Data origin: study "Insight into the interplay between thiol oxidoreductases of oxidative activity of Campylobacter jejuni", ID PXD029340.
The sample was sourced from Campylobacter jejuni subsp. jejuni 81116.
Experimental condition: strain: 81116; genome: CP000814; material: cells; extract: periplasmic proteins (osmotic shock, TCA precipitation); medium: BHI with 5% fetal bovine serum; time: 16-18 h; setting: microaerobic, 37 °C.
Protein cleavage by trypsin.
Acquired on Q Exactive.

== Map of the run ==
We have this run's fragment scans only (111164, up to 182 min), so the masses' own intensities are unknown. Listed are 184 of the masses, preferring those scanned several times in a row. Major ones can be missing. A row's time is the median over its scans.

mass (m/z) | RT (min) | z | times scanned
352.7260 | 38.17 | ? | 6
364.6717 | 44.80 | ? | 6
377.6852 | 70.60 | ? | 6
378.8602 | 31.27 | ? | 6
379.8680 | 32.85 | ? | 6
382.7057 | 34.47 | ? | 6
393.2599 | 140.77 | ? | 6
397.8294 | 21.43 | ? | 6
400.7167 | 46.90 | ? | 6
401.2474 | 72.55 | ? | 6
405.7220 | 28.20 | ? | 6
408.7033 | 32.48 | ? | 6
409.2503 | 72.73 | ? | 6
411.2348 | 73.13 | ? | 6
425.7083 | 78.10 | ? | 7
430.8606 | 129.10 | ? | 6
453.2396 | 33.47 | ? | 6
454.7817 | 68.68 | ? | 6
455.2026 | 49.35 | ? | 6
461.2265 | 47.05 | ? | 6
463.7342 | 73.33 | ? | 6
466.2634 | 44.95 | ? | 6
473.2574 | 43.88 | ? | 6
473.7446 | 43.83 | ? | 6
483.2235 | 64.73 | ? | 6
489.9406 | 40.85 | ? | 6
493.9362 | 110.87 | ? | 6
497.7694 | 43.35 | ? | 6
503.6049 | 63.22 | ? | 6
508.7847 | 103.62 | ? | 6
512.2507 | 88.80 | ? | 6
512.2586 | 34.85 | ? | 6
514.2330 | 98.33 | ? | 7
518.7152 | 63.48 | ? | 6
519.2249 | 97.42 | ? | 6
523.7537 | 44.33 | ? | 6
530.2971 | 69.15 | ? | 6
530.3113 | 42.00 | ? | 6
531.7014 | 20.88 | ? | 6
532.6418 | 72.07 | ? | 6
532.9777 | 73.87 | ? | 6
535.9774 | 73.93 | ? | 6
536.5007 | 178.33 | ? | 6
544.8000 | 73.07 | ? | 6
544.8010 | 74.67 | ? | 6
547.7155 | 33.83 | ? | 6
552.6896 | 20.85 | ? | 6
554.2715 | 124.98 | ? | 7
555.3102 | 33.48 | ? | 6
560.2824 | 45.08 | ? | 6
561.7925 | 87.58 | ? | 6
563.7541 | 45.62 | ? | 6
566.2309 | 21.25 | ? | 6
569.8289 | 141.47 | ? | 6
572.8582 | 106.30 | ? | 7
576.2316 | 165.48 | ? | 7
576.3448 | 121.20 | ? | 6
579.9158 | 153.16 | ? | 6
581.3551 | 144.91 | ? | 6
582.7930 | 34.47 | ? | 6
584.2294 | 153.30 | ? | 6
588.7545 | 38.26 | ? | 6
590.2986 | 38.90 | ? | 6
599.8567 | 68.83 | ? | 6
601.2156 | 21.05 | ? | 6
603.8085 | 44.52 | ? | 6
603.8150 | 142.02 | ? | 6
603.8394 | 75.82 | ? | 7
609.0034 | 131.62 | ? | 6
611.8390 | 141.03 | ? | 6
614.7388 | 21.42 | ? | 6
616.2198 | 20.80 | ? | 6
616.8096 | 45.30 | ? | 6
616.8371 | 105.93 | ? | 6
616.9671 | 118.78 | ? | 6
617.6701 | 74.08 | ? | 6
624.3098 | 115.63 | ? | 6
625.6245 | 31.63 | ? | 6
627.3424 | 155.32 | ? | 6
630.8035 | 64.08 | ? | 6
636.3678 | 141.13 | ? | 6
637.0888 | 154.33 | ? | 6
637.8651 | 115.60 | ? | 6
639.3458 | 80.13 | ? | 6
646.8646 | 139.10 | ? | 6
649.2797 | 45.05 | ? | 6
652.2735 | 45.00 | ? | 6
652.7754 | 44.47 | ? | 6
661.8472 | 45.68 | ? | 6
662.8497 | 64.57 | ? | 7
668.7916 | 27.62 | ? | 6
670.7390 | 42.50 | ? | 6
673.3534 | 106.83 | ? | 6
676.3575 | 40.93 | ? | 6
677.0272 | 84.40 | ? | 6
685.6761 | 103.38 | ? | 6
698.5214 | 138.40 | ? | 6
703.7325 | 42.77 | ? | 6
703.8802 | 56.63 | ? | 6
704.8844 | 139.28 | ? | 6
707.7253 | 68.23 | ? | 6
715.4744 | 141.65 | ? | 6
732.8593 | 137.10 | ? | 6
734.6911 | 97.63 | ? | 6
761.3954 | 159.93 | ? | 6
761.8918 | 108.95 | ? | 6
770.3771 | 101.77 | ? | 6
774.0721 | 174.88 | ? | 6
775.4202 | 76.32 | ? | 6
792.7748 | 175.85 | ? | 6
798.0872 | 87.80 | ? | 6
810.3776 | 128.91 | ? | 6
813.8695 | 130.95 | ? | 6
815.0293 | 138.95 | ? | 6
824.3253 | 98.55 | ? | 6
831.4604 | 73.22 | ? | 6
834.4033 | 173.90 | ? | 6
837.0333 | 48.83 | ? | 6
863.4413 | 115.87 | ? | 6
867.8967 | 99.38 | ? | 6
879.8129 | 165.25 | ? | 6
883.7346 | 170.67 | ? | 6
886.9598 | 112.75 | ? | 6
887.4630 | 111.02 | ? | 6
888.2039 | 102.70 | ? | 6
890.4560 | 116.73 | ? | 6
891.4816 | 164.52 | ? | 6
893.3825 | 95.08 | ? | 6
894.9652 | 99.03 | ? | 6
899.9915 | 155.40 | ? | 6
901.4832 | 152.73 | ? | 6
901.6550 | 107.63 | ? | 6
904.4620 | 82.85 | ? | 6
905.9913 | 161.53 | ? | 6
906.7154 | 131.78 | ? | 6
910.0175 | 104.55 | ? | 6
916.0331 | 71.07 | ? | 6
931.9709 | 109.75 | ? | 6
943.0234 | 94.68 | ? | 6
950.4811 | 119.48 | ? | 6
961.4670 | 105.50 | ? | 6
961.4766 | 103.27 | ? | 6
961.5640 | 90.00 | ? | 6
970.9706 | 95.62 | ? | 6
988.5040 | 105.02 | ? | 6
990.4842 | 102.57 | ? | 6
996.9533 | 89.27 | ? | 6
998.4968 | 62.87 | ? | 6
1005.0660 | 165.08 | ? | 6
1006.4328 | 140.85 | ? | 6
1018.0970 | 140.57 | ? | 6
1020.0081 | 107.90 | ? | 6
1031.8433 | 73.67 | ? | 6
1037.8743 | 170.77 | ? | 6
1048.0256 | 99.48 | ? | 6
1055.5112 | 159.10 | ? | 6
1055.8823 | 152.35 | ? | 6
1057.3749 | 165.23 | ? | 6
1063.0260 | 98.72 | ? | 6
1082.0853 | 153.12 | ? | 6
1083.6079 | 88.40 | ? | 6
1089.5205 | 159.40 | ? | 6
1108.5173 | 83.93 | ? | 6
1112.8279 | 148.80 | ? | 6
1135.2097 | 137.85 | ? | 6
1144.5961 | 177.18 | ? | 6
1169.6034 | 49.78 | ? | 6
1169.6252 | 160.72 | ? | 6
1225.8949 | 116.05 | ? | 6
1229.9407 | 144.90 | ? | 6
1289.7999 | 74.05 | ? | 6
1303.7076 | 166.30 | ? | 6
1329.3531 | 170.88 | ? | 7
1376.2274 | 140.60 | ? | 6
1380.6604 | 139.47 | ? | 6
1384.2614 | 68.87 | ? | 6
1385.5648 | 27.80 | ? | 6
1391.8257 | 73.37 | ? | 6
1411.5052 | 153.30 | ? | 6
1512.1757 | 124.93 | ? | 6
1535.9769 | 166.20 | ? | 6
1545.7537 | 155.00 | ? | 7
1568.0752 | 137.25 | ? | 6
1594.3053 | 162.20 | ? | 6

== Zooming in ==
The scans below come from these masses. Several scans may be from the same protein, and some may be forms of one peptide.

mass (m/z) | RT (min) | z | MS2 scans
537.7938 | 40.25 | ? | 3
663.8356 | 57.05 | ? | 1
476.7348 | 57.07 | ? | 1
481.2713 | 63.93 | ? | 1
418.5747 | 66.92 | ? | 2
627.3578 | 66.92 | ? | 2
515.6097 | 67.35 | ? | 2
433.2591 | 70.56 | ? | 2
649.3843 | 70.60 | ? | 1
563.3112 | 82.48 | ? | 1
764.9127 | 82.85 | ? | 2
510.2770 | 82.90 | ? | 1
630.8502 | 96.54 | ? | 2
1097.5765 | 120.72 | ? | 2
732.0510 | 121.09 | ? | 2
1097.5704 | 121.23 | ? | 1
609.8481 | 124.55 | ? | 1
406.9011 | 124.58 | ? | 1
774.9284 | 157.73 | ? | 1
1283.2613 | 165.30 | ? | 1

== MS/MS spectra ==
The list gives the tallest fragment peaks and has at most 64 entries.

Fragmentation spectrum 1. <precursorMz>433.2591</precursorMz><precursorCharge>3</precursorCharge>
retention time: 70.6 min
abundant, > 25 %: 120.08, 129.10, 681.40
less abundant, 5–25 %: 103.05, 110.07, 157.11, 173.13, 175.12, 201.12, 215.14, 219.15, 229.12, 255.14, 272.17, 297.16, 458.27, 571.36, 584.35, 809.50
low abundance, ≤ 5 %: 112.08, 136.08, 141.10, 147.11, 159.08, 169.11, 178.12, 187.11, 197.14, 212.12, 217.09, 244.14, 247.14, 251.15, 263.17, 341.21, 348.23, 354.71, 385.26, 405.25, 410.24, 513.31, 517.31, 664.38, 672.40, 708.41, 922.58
Assignment: FVELKPAQLPR [99%]
Peak assignments: immonium F at 120.08; y6 at 681.40; a2 at 219.15; int(PAQ) at 297.16; y2-NH3 at 255.14; y2 at 272.17; int(VE) at 229.12; y5 at 584.35; y1-H2O at 157.11; y7 at 809.50; int(VE-CO) at 201.12; y1 at 175.12; y6++ at 341.21; y4 at 513.31; y7++ at 405.25; y9-H2O++ at 517.31; int(PAQL) at 410.24; y3 at 385.26; b2 at 247.14; y6-NH3 at 664.38; y8 at 922.58

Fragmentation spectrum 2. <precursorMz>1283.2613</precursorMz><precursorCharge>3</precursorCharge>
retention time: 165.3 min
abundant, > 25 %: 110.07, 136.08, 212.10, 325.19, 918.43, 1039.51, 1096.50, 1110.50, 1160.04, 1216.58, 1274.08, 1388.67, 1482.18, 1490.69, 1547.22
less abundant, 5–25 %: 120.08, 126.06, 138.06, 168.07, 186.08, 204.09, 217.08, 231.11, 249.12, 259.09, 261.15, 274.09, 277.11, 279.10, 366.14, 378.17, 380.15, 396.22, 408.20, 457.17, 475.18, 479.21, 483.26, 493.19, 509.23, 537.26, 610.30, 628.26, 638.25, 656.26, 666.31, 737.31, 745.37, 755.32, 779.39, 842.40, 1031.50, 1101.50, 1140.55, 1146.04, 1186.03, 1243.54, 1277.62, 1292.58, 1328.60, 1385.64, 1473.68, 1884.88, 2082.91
Assignment: EFTDYVLPNLAVDNGEADANFFQHTPYLEEFNK [99%]
Peak assignments: y26++ at 1490.69; y8 at 1039.51; y26-NH3++ at 1482.18; immonium H at 110.07; int(LPN) at 325.19; immonium Y at 136.08; y27++ at 1547.22; int(PN) at 212.10; y11-NH3 at 1388.67; int(PNLA) at 396.22; b4-H2O at 475.18; y9 at 1140.55; b6 at 755.32; b5 at 656.26; immonium F at 120.08; a2 at 249.12; y23++ at 1328.60; int(TDY) at 380.15; y10 at 1277.62; b5-H2O at 638.25; b6-H2O at 737.31; b3 at 378.17; y15 at 1884.88; b2 at 277.11; y20++ at 1186.03; y21++ at 1243.54; y5 at 666.31; int(TDYV) at 479.21; b4 at 493.19; y4 at 537.26; int(EE) at 259.09; int(TD) at 217.08; a5 at 628.26; int(DY) at 279.10; y6 at 779.39

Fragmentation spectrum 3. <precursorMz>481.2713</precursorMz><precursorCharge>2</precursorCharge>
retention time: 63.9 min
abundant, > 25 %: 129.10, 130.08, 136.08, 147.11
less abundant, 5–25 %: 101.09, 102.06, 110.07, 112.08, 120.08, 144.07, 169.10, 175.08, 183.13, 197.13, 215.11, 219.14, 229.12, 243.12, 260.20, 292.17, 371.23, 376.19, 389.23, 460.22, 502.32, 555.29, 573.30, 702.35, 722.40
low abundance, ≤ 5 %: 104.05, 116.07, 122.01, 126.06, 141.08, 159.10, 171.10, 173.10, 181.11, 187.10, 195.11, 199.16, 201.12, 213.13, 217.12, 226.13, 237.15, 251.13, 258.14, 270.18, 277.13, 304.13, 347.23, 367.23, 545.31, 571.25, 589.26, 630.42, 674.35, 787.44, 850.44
Assignment: [Gln->pyro-Glu]-QGYKLEIK [99%]
Peak assignments: y1-H2O at 129.10; y1 at 147.11; immonium Y at 136.08; y2 at 260.20; b5-H2O at 555.29; b5 at 573.30; b6 at 702.35; y4 at 502.32; y3-H2O at 371.23; immonium E at 102.06; b4 at 460.22; a5 at 545.31; y5 at 630.42; a6 at 674.35; a3 at 304.13

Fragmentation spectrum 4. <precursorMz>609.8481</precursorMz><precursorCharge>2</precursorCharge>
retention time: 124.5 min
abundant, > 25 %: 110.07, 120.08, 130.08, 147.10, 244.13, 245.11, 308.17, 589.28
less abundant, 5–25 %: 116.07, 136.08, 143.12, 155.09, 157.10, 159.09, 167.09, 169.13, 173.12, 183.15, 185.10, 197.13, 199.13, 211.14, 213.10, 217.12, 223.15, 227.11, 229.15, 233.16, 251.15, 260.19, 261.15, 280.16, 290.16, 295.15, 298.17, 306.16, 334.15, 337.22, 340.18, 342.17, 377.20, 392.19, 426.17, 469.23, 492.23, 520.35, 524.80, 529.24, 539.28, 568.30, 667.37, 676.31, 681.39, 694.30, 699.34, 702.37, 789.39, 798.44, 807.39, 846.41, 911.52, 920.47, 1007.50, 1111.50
Assignment: GIHLYDFLLK [99%]
Peak assignments: immonium H at 110.07; immonium F at 120.08; b3 at 308.17; b3-H2O at 290.16; immonium Y at 136.08; y2 at 260.19; b7 at 846.41; a2 at 143.12; y8++ at 524.80; y6 at 798.44; y7 at 911.52; b6 at 699.34; y4 at 520.35; int(HLYD) at 529.24

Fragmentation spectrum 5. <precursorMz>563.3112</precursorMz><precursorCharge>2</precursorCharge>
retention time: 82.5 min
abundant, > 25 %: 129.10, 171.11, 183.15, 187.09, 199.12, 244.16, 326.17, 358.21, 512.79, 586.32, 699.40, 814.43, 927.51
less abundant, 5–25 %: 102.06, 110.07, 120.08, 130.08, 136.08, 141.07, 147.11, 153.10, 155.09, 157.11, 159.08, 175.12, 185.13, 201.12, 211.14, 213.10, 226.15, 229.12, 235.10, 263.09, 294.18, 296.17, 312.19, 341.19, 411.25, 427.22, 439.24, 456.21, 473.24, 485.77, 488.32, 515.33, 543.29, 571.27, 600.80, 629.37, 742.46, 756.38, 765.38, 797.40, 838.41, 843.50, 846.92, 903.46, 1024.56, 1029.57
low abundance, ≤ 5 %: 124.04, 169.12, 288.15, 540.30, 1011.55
Assignment: TPLDIIDNPK [80%] or TPLDLIDNPK [20%]
Mass alone cannot separate the I and L versions.
Peak assignments for the first candidate: y7 at 814.43; y2 at 244.16; y8 at 927.51; a2 at 171.11; int(PLD) at 326.17; y1-H2O at 129.10; y5 at 586.32; y9++ at 512.79; y6 at 699.40; y3 at 358.21; y4 at 473.24; int(PL) at 211.14; int(LD) at 229.12; b4 at 427.22; int(LD-CO) at 201.12; y4-NH3 at 456.21; b3 at 312.19; b3-H2O at 294.18; y9 at 1024.56; y7-NH3 at 797.40; b5 at 540.30

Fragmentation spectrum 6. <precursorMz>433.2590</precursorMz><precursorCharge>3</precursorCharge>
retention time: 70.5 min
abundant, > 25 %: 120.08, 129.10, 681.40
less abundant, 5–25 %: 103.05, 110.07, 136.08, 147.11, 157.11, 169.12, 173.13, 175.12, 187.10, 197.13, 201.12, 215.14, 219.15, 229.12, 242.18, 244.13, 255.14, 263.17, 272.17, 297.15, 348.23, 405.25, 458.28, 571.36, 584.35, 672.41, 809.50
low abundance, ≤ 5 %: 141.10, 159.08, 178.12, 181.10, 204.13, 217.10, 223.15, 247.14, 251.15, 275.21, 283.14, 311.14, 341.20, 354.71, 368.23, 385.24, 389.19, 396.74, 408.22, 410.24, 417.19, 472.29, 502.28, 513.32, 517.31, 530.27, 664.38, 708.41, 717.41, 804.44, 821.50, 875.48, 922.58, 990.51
The same precursor as scan 1 and at about the same time. Shared peaks include that scan's y1, y2, y4, y5, y6, y7, y7++ and y8.
Assignment: FVELKPAQLPR [99%]
Peak assignments: immonium F at 120.08; y6 at 681.40; a2 at 219.15; int(VE) at 229.12; y2-NH3 at 255.14; int(PAQ) at 297.15; y2 at 272.17; y5 at 584.35; y1 at 175.12; y7++ at 405.25; y7 at 809.50; y4 at 513.32; int(PAQL) at 410.24; y9-H2O++ at 517.31; b2 at 247.14; y6-NH3 at 664.38; y8 at 922.58; y7-NH3++ at 396.74; y3-NH3 at 368.23

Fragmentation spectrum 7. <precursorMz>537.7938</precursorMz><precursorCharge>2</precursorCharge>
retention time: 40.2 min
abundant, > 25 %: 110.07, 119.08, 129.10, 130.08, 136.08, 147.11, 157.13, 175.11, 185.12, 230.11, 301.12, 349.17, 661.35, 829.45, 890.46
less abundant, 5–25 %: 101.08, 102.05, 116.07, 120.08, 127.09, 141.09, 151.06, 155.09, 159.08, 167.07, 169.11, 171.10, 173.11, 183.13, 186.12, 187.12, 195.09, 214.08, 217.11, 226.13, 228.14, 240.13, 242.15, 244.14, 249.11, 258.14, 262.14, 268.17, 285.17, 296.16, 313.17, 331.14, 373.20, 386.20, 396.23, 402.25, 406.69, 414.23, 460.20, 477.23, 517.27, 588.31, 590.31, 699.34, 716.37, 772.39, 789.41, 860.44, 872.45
Assignment: ALTQALQSDK [99%]
Peak assignments: y6 at 661.35; y1 at 147.11; y8 at 890.46; y3 at 349.17; y5 at 590.31; y2 at 262.14; y7-NH3 at 772.39; y4 at 477.23; y4-NH3 at 460.20; y7 at 789.41; y7-H2O++ at 386.20; b3-H2O at 268.17; y8-H2O at 872.45; b4 at 414.23; b4-H2O at 396.23

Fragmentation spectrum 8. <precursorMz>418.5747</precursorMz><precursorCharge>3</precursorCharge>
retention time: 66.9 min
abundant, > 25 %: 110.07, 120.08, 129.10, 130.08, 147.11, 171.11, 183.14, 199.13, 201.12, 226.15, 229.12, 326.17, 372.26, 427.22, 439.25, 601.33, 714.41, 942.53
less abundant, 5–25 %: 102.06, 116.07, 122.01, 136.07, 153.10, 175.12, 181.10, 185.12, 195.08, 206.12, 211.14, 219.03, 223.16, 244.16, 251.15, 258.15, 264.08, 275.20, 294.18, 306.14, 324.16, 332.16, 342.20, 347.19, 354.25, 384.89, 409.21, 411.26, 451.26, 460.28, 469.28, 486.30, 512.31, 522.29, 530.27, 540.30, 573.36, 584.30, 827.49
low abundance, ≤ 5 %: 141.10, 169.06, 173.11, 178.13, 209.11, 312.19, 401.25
Assignment: TPLDIIDNPKK [80%] or TPLDLIDNPKK [20%]
Mass alone cannot separate the I and L versions.
Peak assignments for the first candidate: y1-H2O at 129.10; int(PLD) at 326.17; y3 at 372.26; y5 at 601.33; y6 at 714.41; b4 at 427.22; y1 at 147.11; y1-NH3 at 130.08; y8 at 942.53; y4 at 486.30; b5 at 540.30; y7 at 827.49; y10+++ at 384.89; a5 at 512.31; y5-NH3 at 584.30; y4-NH3 at 469.28; b4-H2O at 409.21; b3-H2O at 294.18; y3-H2O at 354.25; b5-H2O at 522.29; b3 at 312.19

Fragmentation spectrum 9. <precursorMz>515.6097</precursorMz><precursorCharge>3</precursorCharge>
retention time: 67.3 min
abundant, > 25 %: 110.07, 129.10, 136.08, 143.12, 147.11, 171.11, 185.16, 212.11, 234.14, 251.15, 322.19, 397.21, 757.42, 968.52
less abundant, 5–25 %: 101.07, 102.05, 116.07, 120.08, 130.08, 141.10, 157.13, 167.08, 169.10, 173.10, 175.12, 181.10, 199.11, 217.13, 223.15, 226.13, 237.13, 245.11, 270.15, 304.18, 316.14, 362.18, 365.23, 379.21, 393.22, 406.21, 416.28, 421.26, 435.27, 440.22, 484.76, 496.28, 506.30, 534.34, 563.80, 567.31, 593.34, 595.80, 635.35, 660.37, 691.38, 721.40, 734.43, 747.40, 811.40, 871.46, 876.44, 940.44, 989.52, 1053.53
Assignment: VAAIHIEPM[Oxidation]AVYSK [99%]
Peak assignments: immonium H at 110.07; a2 at 143.12; int(AIH) at 322.19; immonium Y at 136.08; y2 at 234.14; b2 at 171.11; y1 at 147.11; y3 at 397.21; int(AAIH) at 393.22; y10++ at 595.80; y7-CH4SO at 747.40; y7 at 811.40; y8 at 940.44; y5 at 567.31; y8-CH4SO at 876.44; y4 at 496.28; y9 at 1053.53; int(AIHI) at 435.27; y9-CH4SO at 989.52; b7 at 734.43; y7++ at 406.21

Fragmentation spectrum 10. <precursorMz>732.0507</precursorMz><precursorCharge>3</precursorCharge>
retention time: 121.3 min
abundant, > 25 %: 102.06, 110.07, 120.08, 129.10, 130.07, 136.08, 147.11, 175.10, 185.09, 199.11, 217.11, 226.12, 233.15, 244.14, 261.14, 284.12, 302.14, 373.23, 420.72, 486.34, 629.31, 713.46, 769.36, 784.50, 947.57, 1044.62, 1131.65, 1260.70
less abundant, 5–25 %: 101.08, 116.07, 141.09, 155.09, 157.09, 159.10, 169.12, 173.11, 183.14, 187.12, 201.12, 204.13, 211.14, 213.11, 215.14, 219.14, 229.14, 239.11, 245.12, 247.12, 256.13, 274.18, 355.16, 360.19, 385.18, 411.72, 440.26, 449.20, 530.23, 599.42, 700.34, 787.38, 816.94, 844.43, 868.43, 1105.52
Assignment: DSVFIEDKESPYANILVVR [99%]
Peak assignments: immonium F at 120.08; b3-H2O at 284.12; y9 at 1044.62; y4 at 486.34; immonium Y at 136.08; y6 at 713.46; y7 at 784.50; y10 at 1131.65; b3 at 302.14; immonium E at 102.06; y11 at 1260.70; y8 at 947.57; y5 at 599.42; y2 at 274.18; b4 at 449.20; y14++ at 816.94

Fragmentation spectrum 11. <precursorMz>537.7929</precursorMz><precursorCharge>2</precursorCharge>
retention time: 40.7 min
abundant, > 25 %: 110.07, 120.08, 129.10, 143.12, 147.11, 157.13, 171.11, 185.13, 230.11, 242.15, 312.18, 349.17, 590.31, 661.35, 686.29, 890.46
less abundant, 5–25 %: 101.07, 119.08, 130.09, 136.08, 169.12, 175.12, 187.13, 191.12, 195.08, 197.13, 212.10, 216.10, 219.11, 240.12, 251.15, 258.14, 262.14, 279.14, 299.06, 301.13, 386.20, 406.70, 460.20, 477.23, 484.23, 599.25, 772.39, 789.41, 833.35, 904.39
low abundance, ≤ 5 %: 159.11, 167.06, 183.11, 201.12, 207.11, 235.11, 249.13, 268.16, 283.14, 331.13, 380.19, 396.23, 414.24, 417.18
The same precursor as scan 7 and at about the same time. The peaks in common include scan 7's y1, y2, y3, y4, y5, y6, y7 and y8.
Assignment: ALTQALQSDK [99%]
Peak assignments: a2 at 157.13; y6 at 661.35; y8 at 890.46; b2 at 185.13; y3 at 349.17; y5 at 590.31; y1 at 147.11; y7-NH3 at 772.39; y7 at 789.41; y1-NH3 at 130.09; y4-NH3 at 460.20; y4 at 477.23; immonium Q at 101.07; y2 at 262.14; y7-H2O++ at 386.20; b4-H2O at 396.23; b3-H2O at 268.16; int(QSD) at 331.13; b4 at 414.24

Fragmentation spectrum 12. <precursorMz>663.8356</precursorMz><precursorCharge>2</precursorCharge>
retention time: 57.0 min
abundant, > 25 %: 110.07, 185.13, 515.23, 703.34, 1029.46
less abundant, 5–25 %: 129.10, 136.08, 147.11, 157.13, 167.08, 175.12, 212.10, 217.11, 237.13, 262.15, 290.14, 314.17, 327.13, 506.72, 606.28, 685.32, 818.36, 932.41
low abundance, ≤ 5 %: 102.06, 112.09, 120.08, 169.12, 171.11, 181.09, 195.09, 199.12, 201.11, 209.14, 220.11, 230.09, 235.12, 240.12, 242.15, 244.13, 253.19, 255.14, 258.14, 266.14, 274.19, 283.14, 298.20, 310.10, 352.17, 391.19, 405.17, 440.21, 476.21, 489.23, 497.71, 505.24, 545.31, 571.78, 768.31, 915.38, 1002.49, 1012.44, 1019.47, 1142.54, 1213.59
Assignment: IAIPNDPTNESR [99%]
Peak assignments: y6 at 703.34; y9 at 1029.46; b2 at 185.13; y9++ at 515.23; int(PND) at 327.13; y8 at 932.41; a2 at 157.13; y7 at 818.36; int(PN) at 212.10; y1 at 175.12; y2 at 262.15; y9-NH3++ at 506.72; y6-H2O at 685.32; y5 at 606.28; y9-NH3 at 1012.44; y10++ at 571.78; y4 at 505.24; y6++ at 352.17; y8-NH3 at 915.38; y3 at 391.19; y10 at 1142.54; immonium R-NH3 at 112.09; y11 at 1213.59; int(IPND) at 440.21

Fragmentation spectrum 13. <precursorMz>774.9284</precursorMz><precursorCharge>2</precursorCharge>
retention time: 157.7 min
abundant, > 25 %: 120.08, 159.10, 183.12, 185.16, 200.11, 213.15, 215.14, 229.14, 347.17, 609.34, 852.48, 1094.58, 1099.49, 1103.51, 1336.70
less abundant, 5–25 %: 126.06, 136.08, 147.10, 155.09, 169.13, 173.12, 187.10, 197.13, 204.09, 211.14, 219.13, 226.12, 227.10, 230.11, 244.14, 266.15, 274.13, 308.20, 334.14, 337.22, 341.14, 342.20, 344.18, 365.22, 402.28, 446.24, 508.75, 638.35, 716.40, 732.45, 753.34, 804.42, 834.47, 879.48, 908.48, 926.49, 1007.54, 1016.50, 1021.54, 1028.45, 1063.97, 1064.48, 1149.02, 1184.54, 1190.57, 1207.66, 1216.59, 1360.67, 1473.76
Assignment: VIELSQYLDEVLK [90%]
Peak assignments: y9 at 1094.58; y11 at 1336.70; b3 at 342.20; y10 at 1207.66; y7 at 879.48; y12-H2O++ at 716.40; immonium Y at 136.08; y8 at 1007.54

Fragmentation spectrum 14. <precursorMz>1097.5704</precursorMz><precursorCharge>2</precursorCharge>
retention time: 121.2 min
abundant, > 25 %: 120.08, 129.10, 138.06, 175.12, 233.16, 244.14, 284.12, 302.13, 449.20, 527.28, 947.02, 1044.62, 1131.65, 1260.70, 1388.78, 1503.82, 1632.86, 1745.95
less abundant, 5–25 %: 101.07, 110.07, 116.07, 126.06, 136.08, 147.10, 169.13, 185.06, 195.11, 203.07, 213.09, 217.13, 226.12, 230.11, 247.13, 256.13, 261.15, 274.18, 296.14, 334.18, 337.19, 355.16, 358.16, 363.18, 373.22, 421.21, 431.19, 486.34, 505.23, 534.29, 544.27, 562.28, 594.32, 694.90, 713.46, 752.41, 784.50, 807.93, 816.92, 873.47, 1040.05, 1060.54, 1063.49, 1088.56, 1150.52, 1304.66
Same neutral mass as scan 10, in a different charge state and at about the same time. Shared peaks include that scan's b4, y4, y6, y7, y9, y10, y11 and y14++.
Assignment: DSVFIEDKESPYANILVVR [99%]
Peak assignments: y10 at 1131.65; y9 at 1044.62; b3 at 302.13; y11 at 1260.70; y14 at 1632.86; b3-H2O at 284.12; b4 at 449.20; y13 at 1503.82; y12 at 1388.78; y15 at 1745.95; immonium F at 120.08; y16++ at 947.02; y1 at 175.12; b9 at 1063.49; parent-H2O++ at 1088.56; b2 at 203.07; y4 at 486.34; y12++ at 694.90; y14++ at 816.92; immonium Y at 136.08; y7 at 784.50; y15++ at 873.47; b10 at 1150.52; y13++ at 752.41; b5 at 562.28; a4 at 421.21; y18++ at 1040.05; y14-H2O++ at 807.93; y6 at 713.46; int(FIED) at 505.23; int(IED) at 358.16; a5 at 534.29; b5-H2O at 544.27; b2-H2O at 185.06; b4-H2O at 431.19; int(SVF) at 334.18

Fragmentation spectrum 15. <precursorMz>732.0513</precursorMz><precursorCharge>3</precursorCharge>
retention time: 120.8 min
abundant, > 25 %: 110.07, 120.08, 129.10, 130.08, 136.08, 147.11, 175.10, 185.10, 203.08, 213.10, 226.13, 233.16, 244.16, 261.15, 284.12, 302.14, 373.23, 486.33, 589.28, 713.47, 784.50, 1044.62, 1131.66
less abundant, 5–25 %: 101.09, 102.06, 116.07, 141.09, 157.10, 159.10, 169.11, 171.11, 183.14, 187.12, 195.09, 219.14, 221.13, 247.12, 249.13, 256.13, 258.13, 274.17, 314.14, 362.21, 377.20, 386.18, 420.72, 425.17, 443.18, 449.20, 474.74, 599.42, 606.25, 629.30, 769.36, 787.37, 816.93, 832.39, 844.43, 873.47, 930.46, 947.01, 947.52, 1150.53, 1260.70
Same precursor as scan 10. Recurring here: that scan's y4, y5, y6, y7, y9, y10, y11 and y14++.
Assignment: DSVFIEDKESPYANILVVR [99%]
Peak assignments: immonium F at 120.08; b3-H2O at 284.12; y9 at 1044.62; immonium Y at 136.08; y4 at 486.33; y7 at 784.50; y10 at 1131.66; y6 at 713.47; b3 at 302.14; y11 at 1260.70; immonium E at 102.06; y5 at 599.42; b4 at 449.20; y14++ at 816.93; b10 at 1150.53; y15++ at 873.47; y16++ at 947.01

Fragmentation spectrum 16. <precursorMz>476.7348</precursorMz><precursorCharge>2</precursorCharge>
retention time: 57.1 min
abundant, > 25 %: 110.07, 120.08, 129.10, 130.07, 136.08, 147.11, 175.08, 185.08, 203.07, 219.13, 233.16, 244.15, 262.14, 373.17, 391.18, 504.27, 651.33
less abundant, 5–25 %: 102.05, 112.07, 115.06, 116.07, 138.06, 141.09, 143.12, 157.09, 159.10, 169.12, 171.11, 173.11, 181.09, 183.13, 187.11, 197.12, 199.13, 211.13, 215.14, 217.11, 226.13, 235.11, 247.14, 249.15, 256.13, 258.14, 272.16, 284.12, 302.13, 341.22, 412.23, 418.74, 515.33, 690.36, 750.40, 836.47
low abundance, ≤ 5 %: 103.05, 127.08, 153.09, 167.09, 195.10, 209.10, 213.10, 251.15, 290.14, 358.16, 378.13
Compared with scan 14, this peptide measures about 1241.67 Da lighter. Recurring here: that scan's b2. Moved by the same mass: scan 14's y13 to 262.14 (y2 here), y14 to 391.18 (y3 here), y15 to 504.27 (y4 here).
Assignment: DSVFIEDK [99%]
Peak assignments: immonium F at 120.08; y5 at 651.33; y2 at 262.14; y3-H2O at 373.17; y3 at 391.18; y4 at 504.27; b2 at 203.07; b3-H2O at 284.12; y6 at 750.40; int(IED) at 358.16

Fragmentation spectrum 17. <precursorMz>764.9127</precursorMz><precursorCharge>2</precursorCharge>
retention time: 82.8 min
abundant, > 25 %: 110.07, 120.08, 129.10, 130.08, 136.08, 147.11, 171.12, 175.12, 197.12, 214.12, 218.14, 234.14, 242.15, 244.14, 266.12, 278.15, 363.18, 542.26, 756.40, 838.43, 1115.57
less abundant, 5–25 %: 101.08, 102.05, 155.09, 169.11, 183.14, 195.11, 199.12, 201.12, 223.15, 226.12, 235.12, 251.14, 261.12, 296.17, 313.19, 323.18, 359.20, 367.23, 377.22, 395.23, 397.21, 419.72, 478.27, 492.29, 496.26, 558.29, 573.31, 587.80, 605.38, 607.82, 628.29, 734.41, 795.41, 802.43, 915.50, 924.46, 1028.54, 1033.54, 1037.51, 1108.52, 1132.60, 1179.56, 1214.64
Compared with scan 9, this peptide measures about 16.00 Da lighter. Shared peaks include that scan's b2, b7, y1, y2 and y3. Shifted by that mass, divided by the ion's charge: that scan's y7 to 795.41, y8 to 924.46, y10++ to 587.80.
Assignment: VAAIHIEPMAVYSK [99%]
Peak assignments: immonium H at 110.07; immonium Y at 136.08; y1 at 147.11; b2 at 171.12; b3 at 242.15; y2 at 234.14; parent-NH3++ at 756.40; y1-NH3 at 130.08; y7 at 795.41; y3 at 397.21; y10++ at 587.80; b5 at 492.29; y4-H2O at 478.27; b10 at 1033.54; y8 at 924.46; b6 at 605.38; b7 at 734.41; b11 at 1132.60
Probably mixed in: VNVVSGGPIETDALR [z=2] - b3 at 313.19; y10 at 1028.54; y11 at 1115.57; y12 at 1214.64

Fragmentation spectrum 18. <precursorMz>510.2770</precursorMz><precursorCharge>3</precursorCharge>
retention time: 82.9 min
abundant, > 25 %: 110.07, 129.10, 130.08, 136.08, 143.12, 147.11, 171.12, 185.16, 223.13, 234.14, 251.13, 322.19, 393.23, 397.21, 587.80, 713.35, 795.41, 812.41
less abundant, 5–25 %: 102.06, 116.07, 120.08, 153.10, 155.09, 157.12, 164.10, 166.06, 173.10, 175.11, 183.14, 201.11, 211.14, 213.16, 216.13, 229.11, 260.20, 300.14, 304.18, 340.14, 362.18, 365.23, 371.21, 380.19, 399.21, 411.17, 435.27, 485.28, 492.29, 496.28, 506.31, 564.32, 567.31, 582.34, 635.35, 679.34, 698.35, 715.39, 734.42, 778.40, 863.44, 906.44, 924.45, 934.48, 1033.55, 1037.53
Same neutral mass as scan 17, at another charge and at about the same time. Recurring here: scan 17's b7, b10, y1, y2, y3, y7, y8 and y10++.
Assignment: VAAIHIEPMAVYSK [99%]
Peak assignments: immonium H at 110.07; immonium Y at 136.08; a2 at 143.12; y2 at 234.14; y1 at 147.11; y3 at 397.21; int(AIH) at 322.19; y7 at 795.41; int(AAIH) at 393.23; y1-NH3 at 130.08; y10++ at 587.80; y8 at 924.45; y9 at 1037.53; y5 at 567.31; int(HIE-H2O) at 362.18; y2-H2O at 216.13; y4 at 496.28; int(HIE) at 380.19; b5 at 492.29; b2-H2O at 153.10; b10 at 1033.55; y8-H2O at 906.44; b7 at 734.42; int(AIHI) at 435.27; y6 at 698.35; immonium E at 102.06

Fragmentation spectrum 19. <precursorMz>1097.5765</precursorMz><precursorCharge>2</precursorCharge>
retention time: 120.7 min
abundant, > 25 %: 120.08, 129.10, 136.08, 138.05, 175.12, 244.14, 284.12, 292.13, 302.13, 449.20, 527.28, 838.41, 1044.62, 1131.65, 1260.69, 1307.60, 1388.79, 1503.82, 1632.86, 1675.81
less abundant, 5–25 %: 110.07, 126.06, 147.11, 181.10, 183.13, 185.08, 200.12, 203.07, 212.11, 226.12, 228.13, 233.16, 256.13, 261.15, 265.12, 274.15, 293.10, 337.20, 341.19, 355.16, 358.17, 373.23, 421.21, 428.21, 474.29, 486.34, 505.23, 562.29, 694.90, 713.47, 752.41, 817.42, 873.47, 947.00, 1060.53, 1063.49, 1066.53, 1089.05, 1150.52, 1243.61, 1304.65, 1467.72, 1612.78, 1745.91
Same neutral mass as scan 15, in a different charge state and at about the same time. Recurring here: scan 15's b10, y4, y6, y9, y10, y11, y15++ and y16++.
Assignment: DSVFIEDKESPYANILVVR [99%]
Peak assignments: y10 at 1131.65; y9 at 1044.62; y14 at 1632.86; y11 at 1260.69; b3 at 302.13; b3-H2O at 284.12; immonium Y at 136.08; b4 at 449.20; y13 at 1503.82; y12 at 1388.79; immonium F at 120.08; y1 at 175.12; b9 at 1063.49; y16++ at 947.00; y12++ at 694.90; y15++ at 873.47; parent-NH3++ at 1089.05; b2 at 203.07; int(NI) at 228.13; int(FIED) at 505.23; b5 at 562.29; b10 at 1150.52; y6 at 713.47; y4 at 486.34; y13++ at 752.41; a4 at 421.21

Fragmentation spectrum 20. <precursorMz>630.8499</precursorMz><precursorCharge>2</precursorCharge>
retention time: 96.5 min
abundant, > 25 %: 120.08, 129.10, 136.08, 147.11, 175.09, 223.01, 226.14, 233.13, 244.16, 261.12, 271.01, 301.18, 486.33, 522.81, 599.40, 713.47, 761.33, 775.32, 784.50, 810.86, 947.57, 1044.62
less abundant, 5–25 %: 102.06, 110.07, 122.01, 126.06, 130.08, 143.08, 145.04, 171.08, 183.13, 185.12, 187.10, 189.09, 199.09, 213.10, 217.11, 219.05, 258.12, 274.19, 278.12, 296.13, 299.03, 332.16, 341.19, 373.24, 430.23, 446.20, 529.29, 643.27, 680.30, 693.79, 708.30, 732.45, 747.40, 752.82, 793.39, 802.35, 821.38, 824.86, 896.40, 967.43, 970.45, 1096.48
Relative to scan 14, this peptide measures about 933.44 Da lighter. The peaks in common include scan 14's y4, y6, y7 and y9.
Assignment: ESPYANILVVR [99%]
Peak assignments: y7 at 784.50; y8 at 947.57; y6 at 713.47; y9++ at 522.81; immonium Y at 136.08; y4 at 486.33; y9 at 1044.62; y2 at 274.19; a2 at 189.09; int(PYAN) at 446.20; int(PYA) at 332.16; a1 at 102.06

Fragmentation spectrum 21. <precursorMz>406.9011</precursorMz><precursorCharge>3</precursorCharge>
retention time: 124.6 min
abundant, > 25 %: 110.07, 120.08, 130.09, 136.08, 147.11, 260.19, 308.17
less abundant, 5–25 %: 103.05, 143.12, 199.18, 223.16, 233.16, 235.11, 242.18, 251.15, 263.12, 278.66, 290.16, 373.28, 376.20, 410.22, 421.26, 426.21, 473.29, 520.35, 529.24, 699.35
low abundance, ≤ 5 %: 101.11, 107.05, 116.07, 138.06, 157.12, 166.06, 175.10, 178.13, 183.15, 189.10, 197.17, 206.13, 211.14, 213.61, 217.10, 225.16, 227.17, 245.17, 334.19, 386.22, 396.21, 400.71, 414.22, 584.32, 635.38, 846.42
Same neutral mass as scan 4, in a different charge state and at about the same time. Recurring here: that scan's b3, b6, b7, y2 and y4.
Assignment: GIHLYDFLLK [99%]
Peak assignments: immonium F at 120.08; immonium H at 110.07; y1 at 147.11; b3 at 308.17; y2 at 260.19; y1-NH3 at 130.09; immonium Y at 136.08; int(IH) at 251.15; b3-H2O at 290.16; y3 at 373.28; b4 at 421.26; b6 at 699.35; int(IH-CO) at 223.16; int(LL-CO) at 199.18; a2 at 143.12; int(HLYD) at 529.24; y4 at 520.35; y2-H2O at 242.18; y5 at 635.38; b5 at 584.32; int(LL) at 227.17; int(HLY) at 414.22; b7 at 846.42; immonium K at 101.11

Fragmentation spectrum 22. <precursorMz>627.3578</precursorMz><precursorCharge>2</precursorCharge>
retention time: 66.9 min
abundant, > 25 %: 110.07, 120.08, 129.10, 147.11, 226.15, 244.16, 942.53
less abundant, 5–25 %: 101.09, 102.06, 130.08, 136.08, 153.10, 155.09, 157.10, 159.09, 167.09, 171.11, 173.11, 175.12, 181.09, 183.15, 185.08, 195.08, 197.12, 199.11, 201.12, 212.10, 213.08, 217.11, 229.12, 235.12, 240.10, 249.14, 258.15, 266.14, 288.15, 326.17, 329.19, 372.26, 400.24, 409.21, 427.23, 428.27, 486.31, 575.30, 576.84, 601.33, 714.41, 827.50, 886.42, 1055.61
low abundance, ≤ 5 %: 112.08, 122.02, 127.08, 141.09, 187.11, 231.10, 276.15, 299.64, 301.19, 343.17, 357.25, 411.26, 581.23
Assignment: TPLDIIDNPKK [80%] or TPLDLIDNPKK [20%]
Mass alone cannot separate the I and L versions.
Peak assignments for the first candidate: y1 at 147.11; y8 at 942.53; a2 at 171.11; y9 at 1055.61; b2 at 199.11; int(PLD) at 326.17; y3 at 372.26; y6 at 714.41; y10++ at 576.84; y7 at 827.50; y5 at 601.33; y4 at 486.31; b4-H2O at 409.21

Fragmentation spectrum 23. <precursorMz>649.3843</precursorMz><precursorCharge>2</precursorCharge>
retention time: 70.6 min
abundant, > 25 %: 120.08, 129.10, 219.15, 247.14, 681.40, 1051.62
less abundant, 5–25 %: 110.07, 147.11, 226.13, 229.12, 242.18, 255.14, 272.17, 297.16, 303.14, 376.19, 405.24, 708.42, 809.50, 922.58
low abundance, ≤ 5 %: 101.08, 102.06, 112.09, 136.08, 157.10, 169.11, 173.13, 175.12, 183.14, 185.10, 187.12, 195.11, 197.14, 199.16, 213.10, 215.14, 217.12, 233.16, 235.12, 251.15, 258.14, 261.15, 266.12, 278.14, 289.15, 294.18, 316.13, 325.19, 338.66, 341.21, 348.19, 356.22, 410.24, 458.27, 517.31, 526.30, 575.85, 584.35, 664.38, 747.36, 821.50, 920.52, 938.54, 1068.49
Same neutral mass as scan 6, at another charge and at about the same time. The peaks in common include that scan's b2, y1, y2, y5, y6, y7 and y8.
Assignment: FVELKPAQLPR [99%]
Peak assignments: y6 at 681.40; immonium F at 120.08; a2 at 219.15; b2 at 247.14; y9 at 1051.62; b3 at 376.19; y7 at 809.50; y8 at 922.58; int(PAQ) at 297.16; y2 at 272.17; y2-NH3 at 255.14; y1 at 175.12; int(PAQL) at 410.24; y9-H2O++ at 517.31; immonium E at 102.06; y10++ at 575.85; y5 at 584.35; y6-NH3 at 664.38; a3 at 348.19; y6++ at 341.21; immonium R-NH3 at 112.09

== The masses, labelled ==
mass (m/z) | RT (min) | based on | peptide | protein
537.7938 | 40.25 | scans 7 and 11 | ALTQALQSDK | MetQ/NlpA family ABC transporter substrate-binding protein (A0AAN2YVI5)
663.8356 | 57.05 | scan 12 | IAIPNDPTNESR | MetQ/NlpA family ABC transporter substrate-binding protein (A0AAN2YVI5)
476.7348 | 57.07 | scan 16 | DSVFIEDK | MetQ/NlpA family ABC transporter substrate-binding protein (A0AAN2YVI5)
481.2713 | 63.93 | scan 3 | [Gln->pyro-Glu]-QGYKLEIK | MetQ/NlpA family ABC transporter substrate-binding protein (A0AAN2YVI5)
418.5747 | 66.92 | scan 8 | TPLDIIDNPKK (I or L uncertain) | MetQ/NlpA family ABC transporter substrate-binding protein (A0AAN2YVI5)
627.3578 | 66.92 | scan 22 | TPLDIIDNPKK (I or L uncertain) | MetQ/NlpA family ABC transporter substrate-binding protein (A0AAN2YVI5)
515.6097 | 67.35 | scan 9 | VAAIHIEPM[Oxidation]AVYSK | MetQ/NlpA family ABC transporter substrate-binding protein (A0AAN2YVI5)
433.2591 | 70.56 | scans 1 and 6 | FVELKPAQLPR | MetQ/NlpA family ABC transporter substrate-binding protein (A0AAN2YVI5)
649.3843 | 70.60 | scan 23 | FVELKPAQLPR | MetQ/NlpA family ABC transporter substrate-binding protein (A0AAN2YVI5)
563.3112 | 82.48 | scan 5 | TPLDIIDNPK (I or L uncertain) | MetQ/NlpA family ABC transporter substrate-binding protein (A0AAN2YVI5)
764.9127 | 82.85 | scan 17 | VAAIHIEPMAVYSK | MetQ/NlpA family ABC transporter substrate-binding protein (A0AAN2YVI5)
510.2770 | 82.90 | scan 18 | VAAIHIEPMAVYSK | MetQ/NlpA family ABC transporter substrate-binding protein (A0AAN2YVI5)
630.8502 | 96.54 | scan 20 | ESPYANILVVR | MetQ/NlpA family ABC transporter substrate-binding protein (A0AAN2YVI5)
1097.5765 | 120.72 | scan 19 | DSVFIEDKESPYANILVVR | MetQ/NlpA family ABC transporter substrate-binding protein (A0AAN2YVI5)
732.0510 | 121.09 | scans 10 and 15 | DSVFIEDKESPYANILVVR | MetQ/NlpA family ABC transporter substrate-binding protein (A0AAN2YVI5)
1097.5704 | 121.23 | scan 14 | DSVFIEDKESPYANILVVR | MetQ/NlpA family ABC transporter substrate-binding protein (A0AAN2YVI5)
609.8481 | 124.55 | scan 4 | GIHLYDFLLK | (Fe-S)-binding protein (A0A5T0NC14)
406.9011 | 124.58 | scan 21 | GIHLYDFLLK | (Fe-S)-binding protein (A0A5T0NC14)
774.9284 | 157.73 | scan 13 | VIELSQYLDEVLK | (Fe-S)-binding protein (A0A5T0NC14)
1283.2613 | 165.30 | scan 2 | EFTDYVLPNLAVDNGEADANFFQHTPYLEEFNK | MetQ/NlpA family ABC transporter substrate-binding protein (A0AAN2YVI5)

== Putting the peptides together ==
- Scans 1, 2, 3, 5, 6, 7, 8, 9, 10, 11, 12, 14, 15, 16, 17, 18, 19, 20, 22 and 23: 11 peptides of MetQ/NlpA family ABC transporter substrate-binding protein (JYC20_000810, A0AAN2YVI5). These scans cover residues 47-87, 96-109, 123-134, 154-164, 167-177, 202-220 and 231-240 of its 257 residues.
- Scans 4, 13 and 21: 2 peptides of (Fe-S)-binding protein (A9333_07105, A0A5T0NC14). These scans cover residues 109-121 and 230-239 of its 246 residues.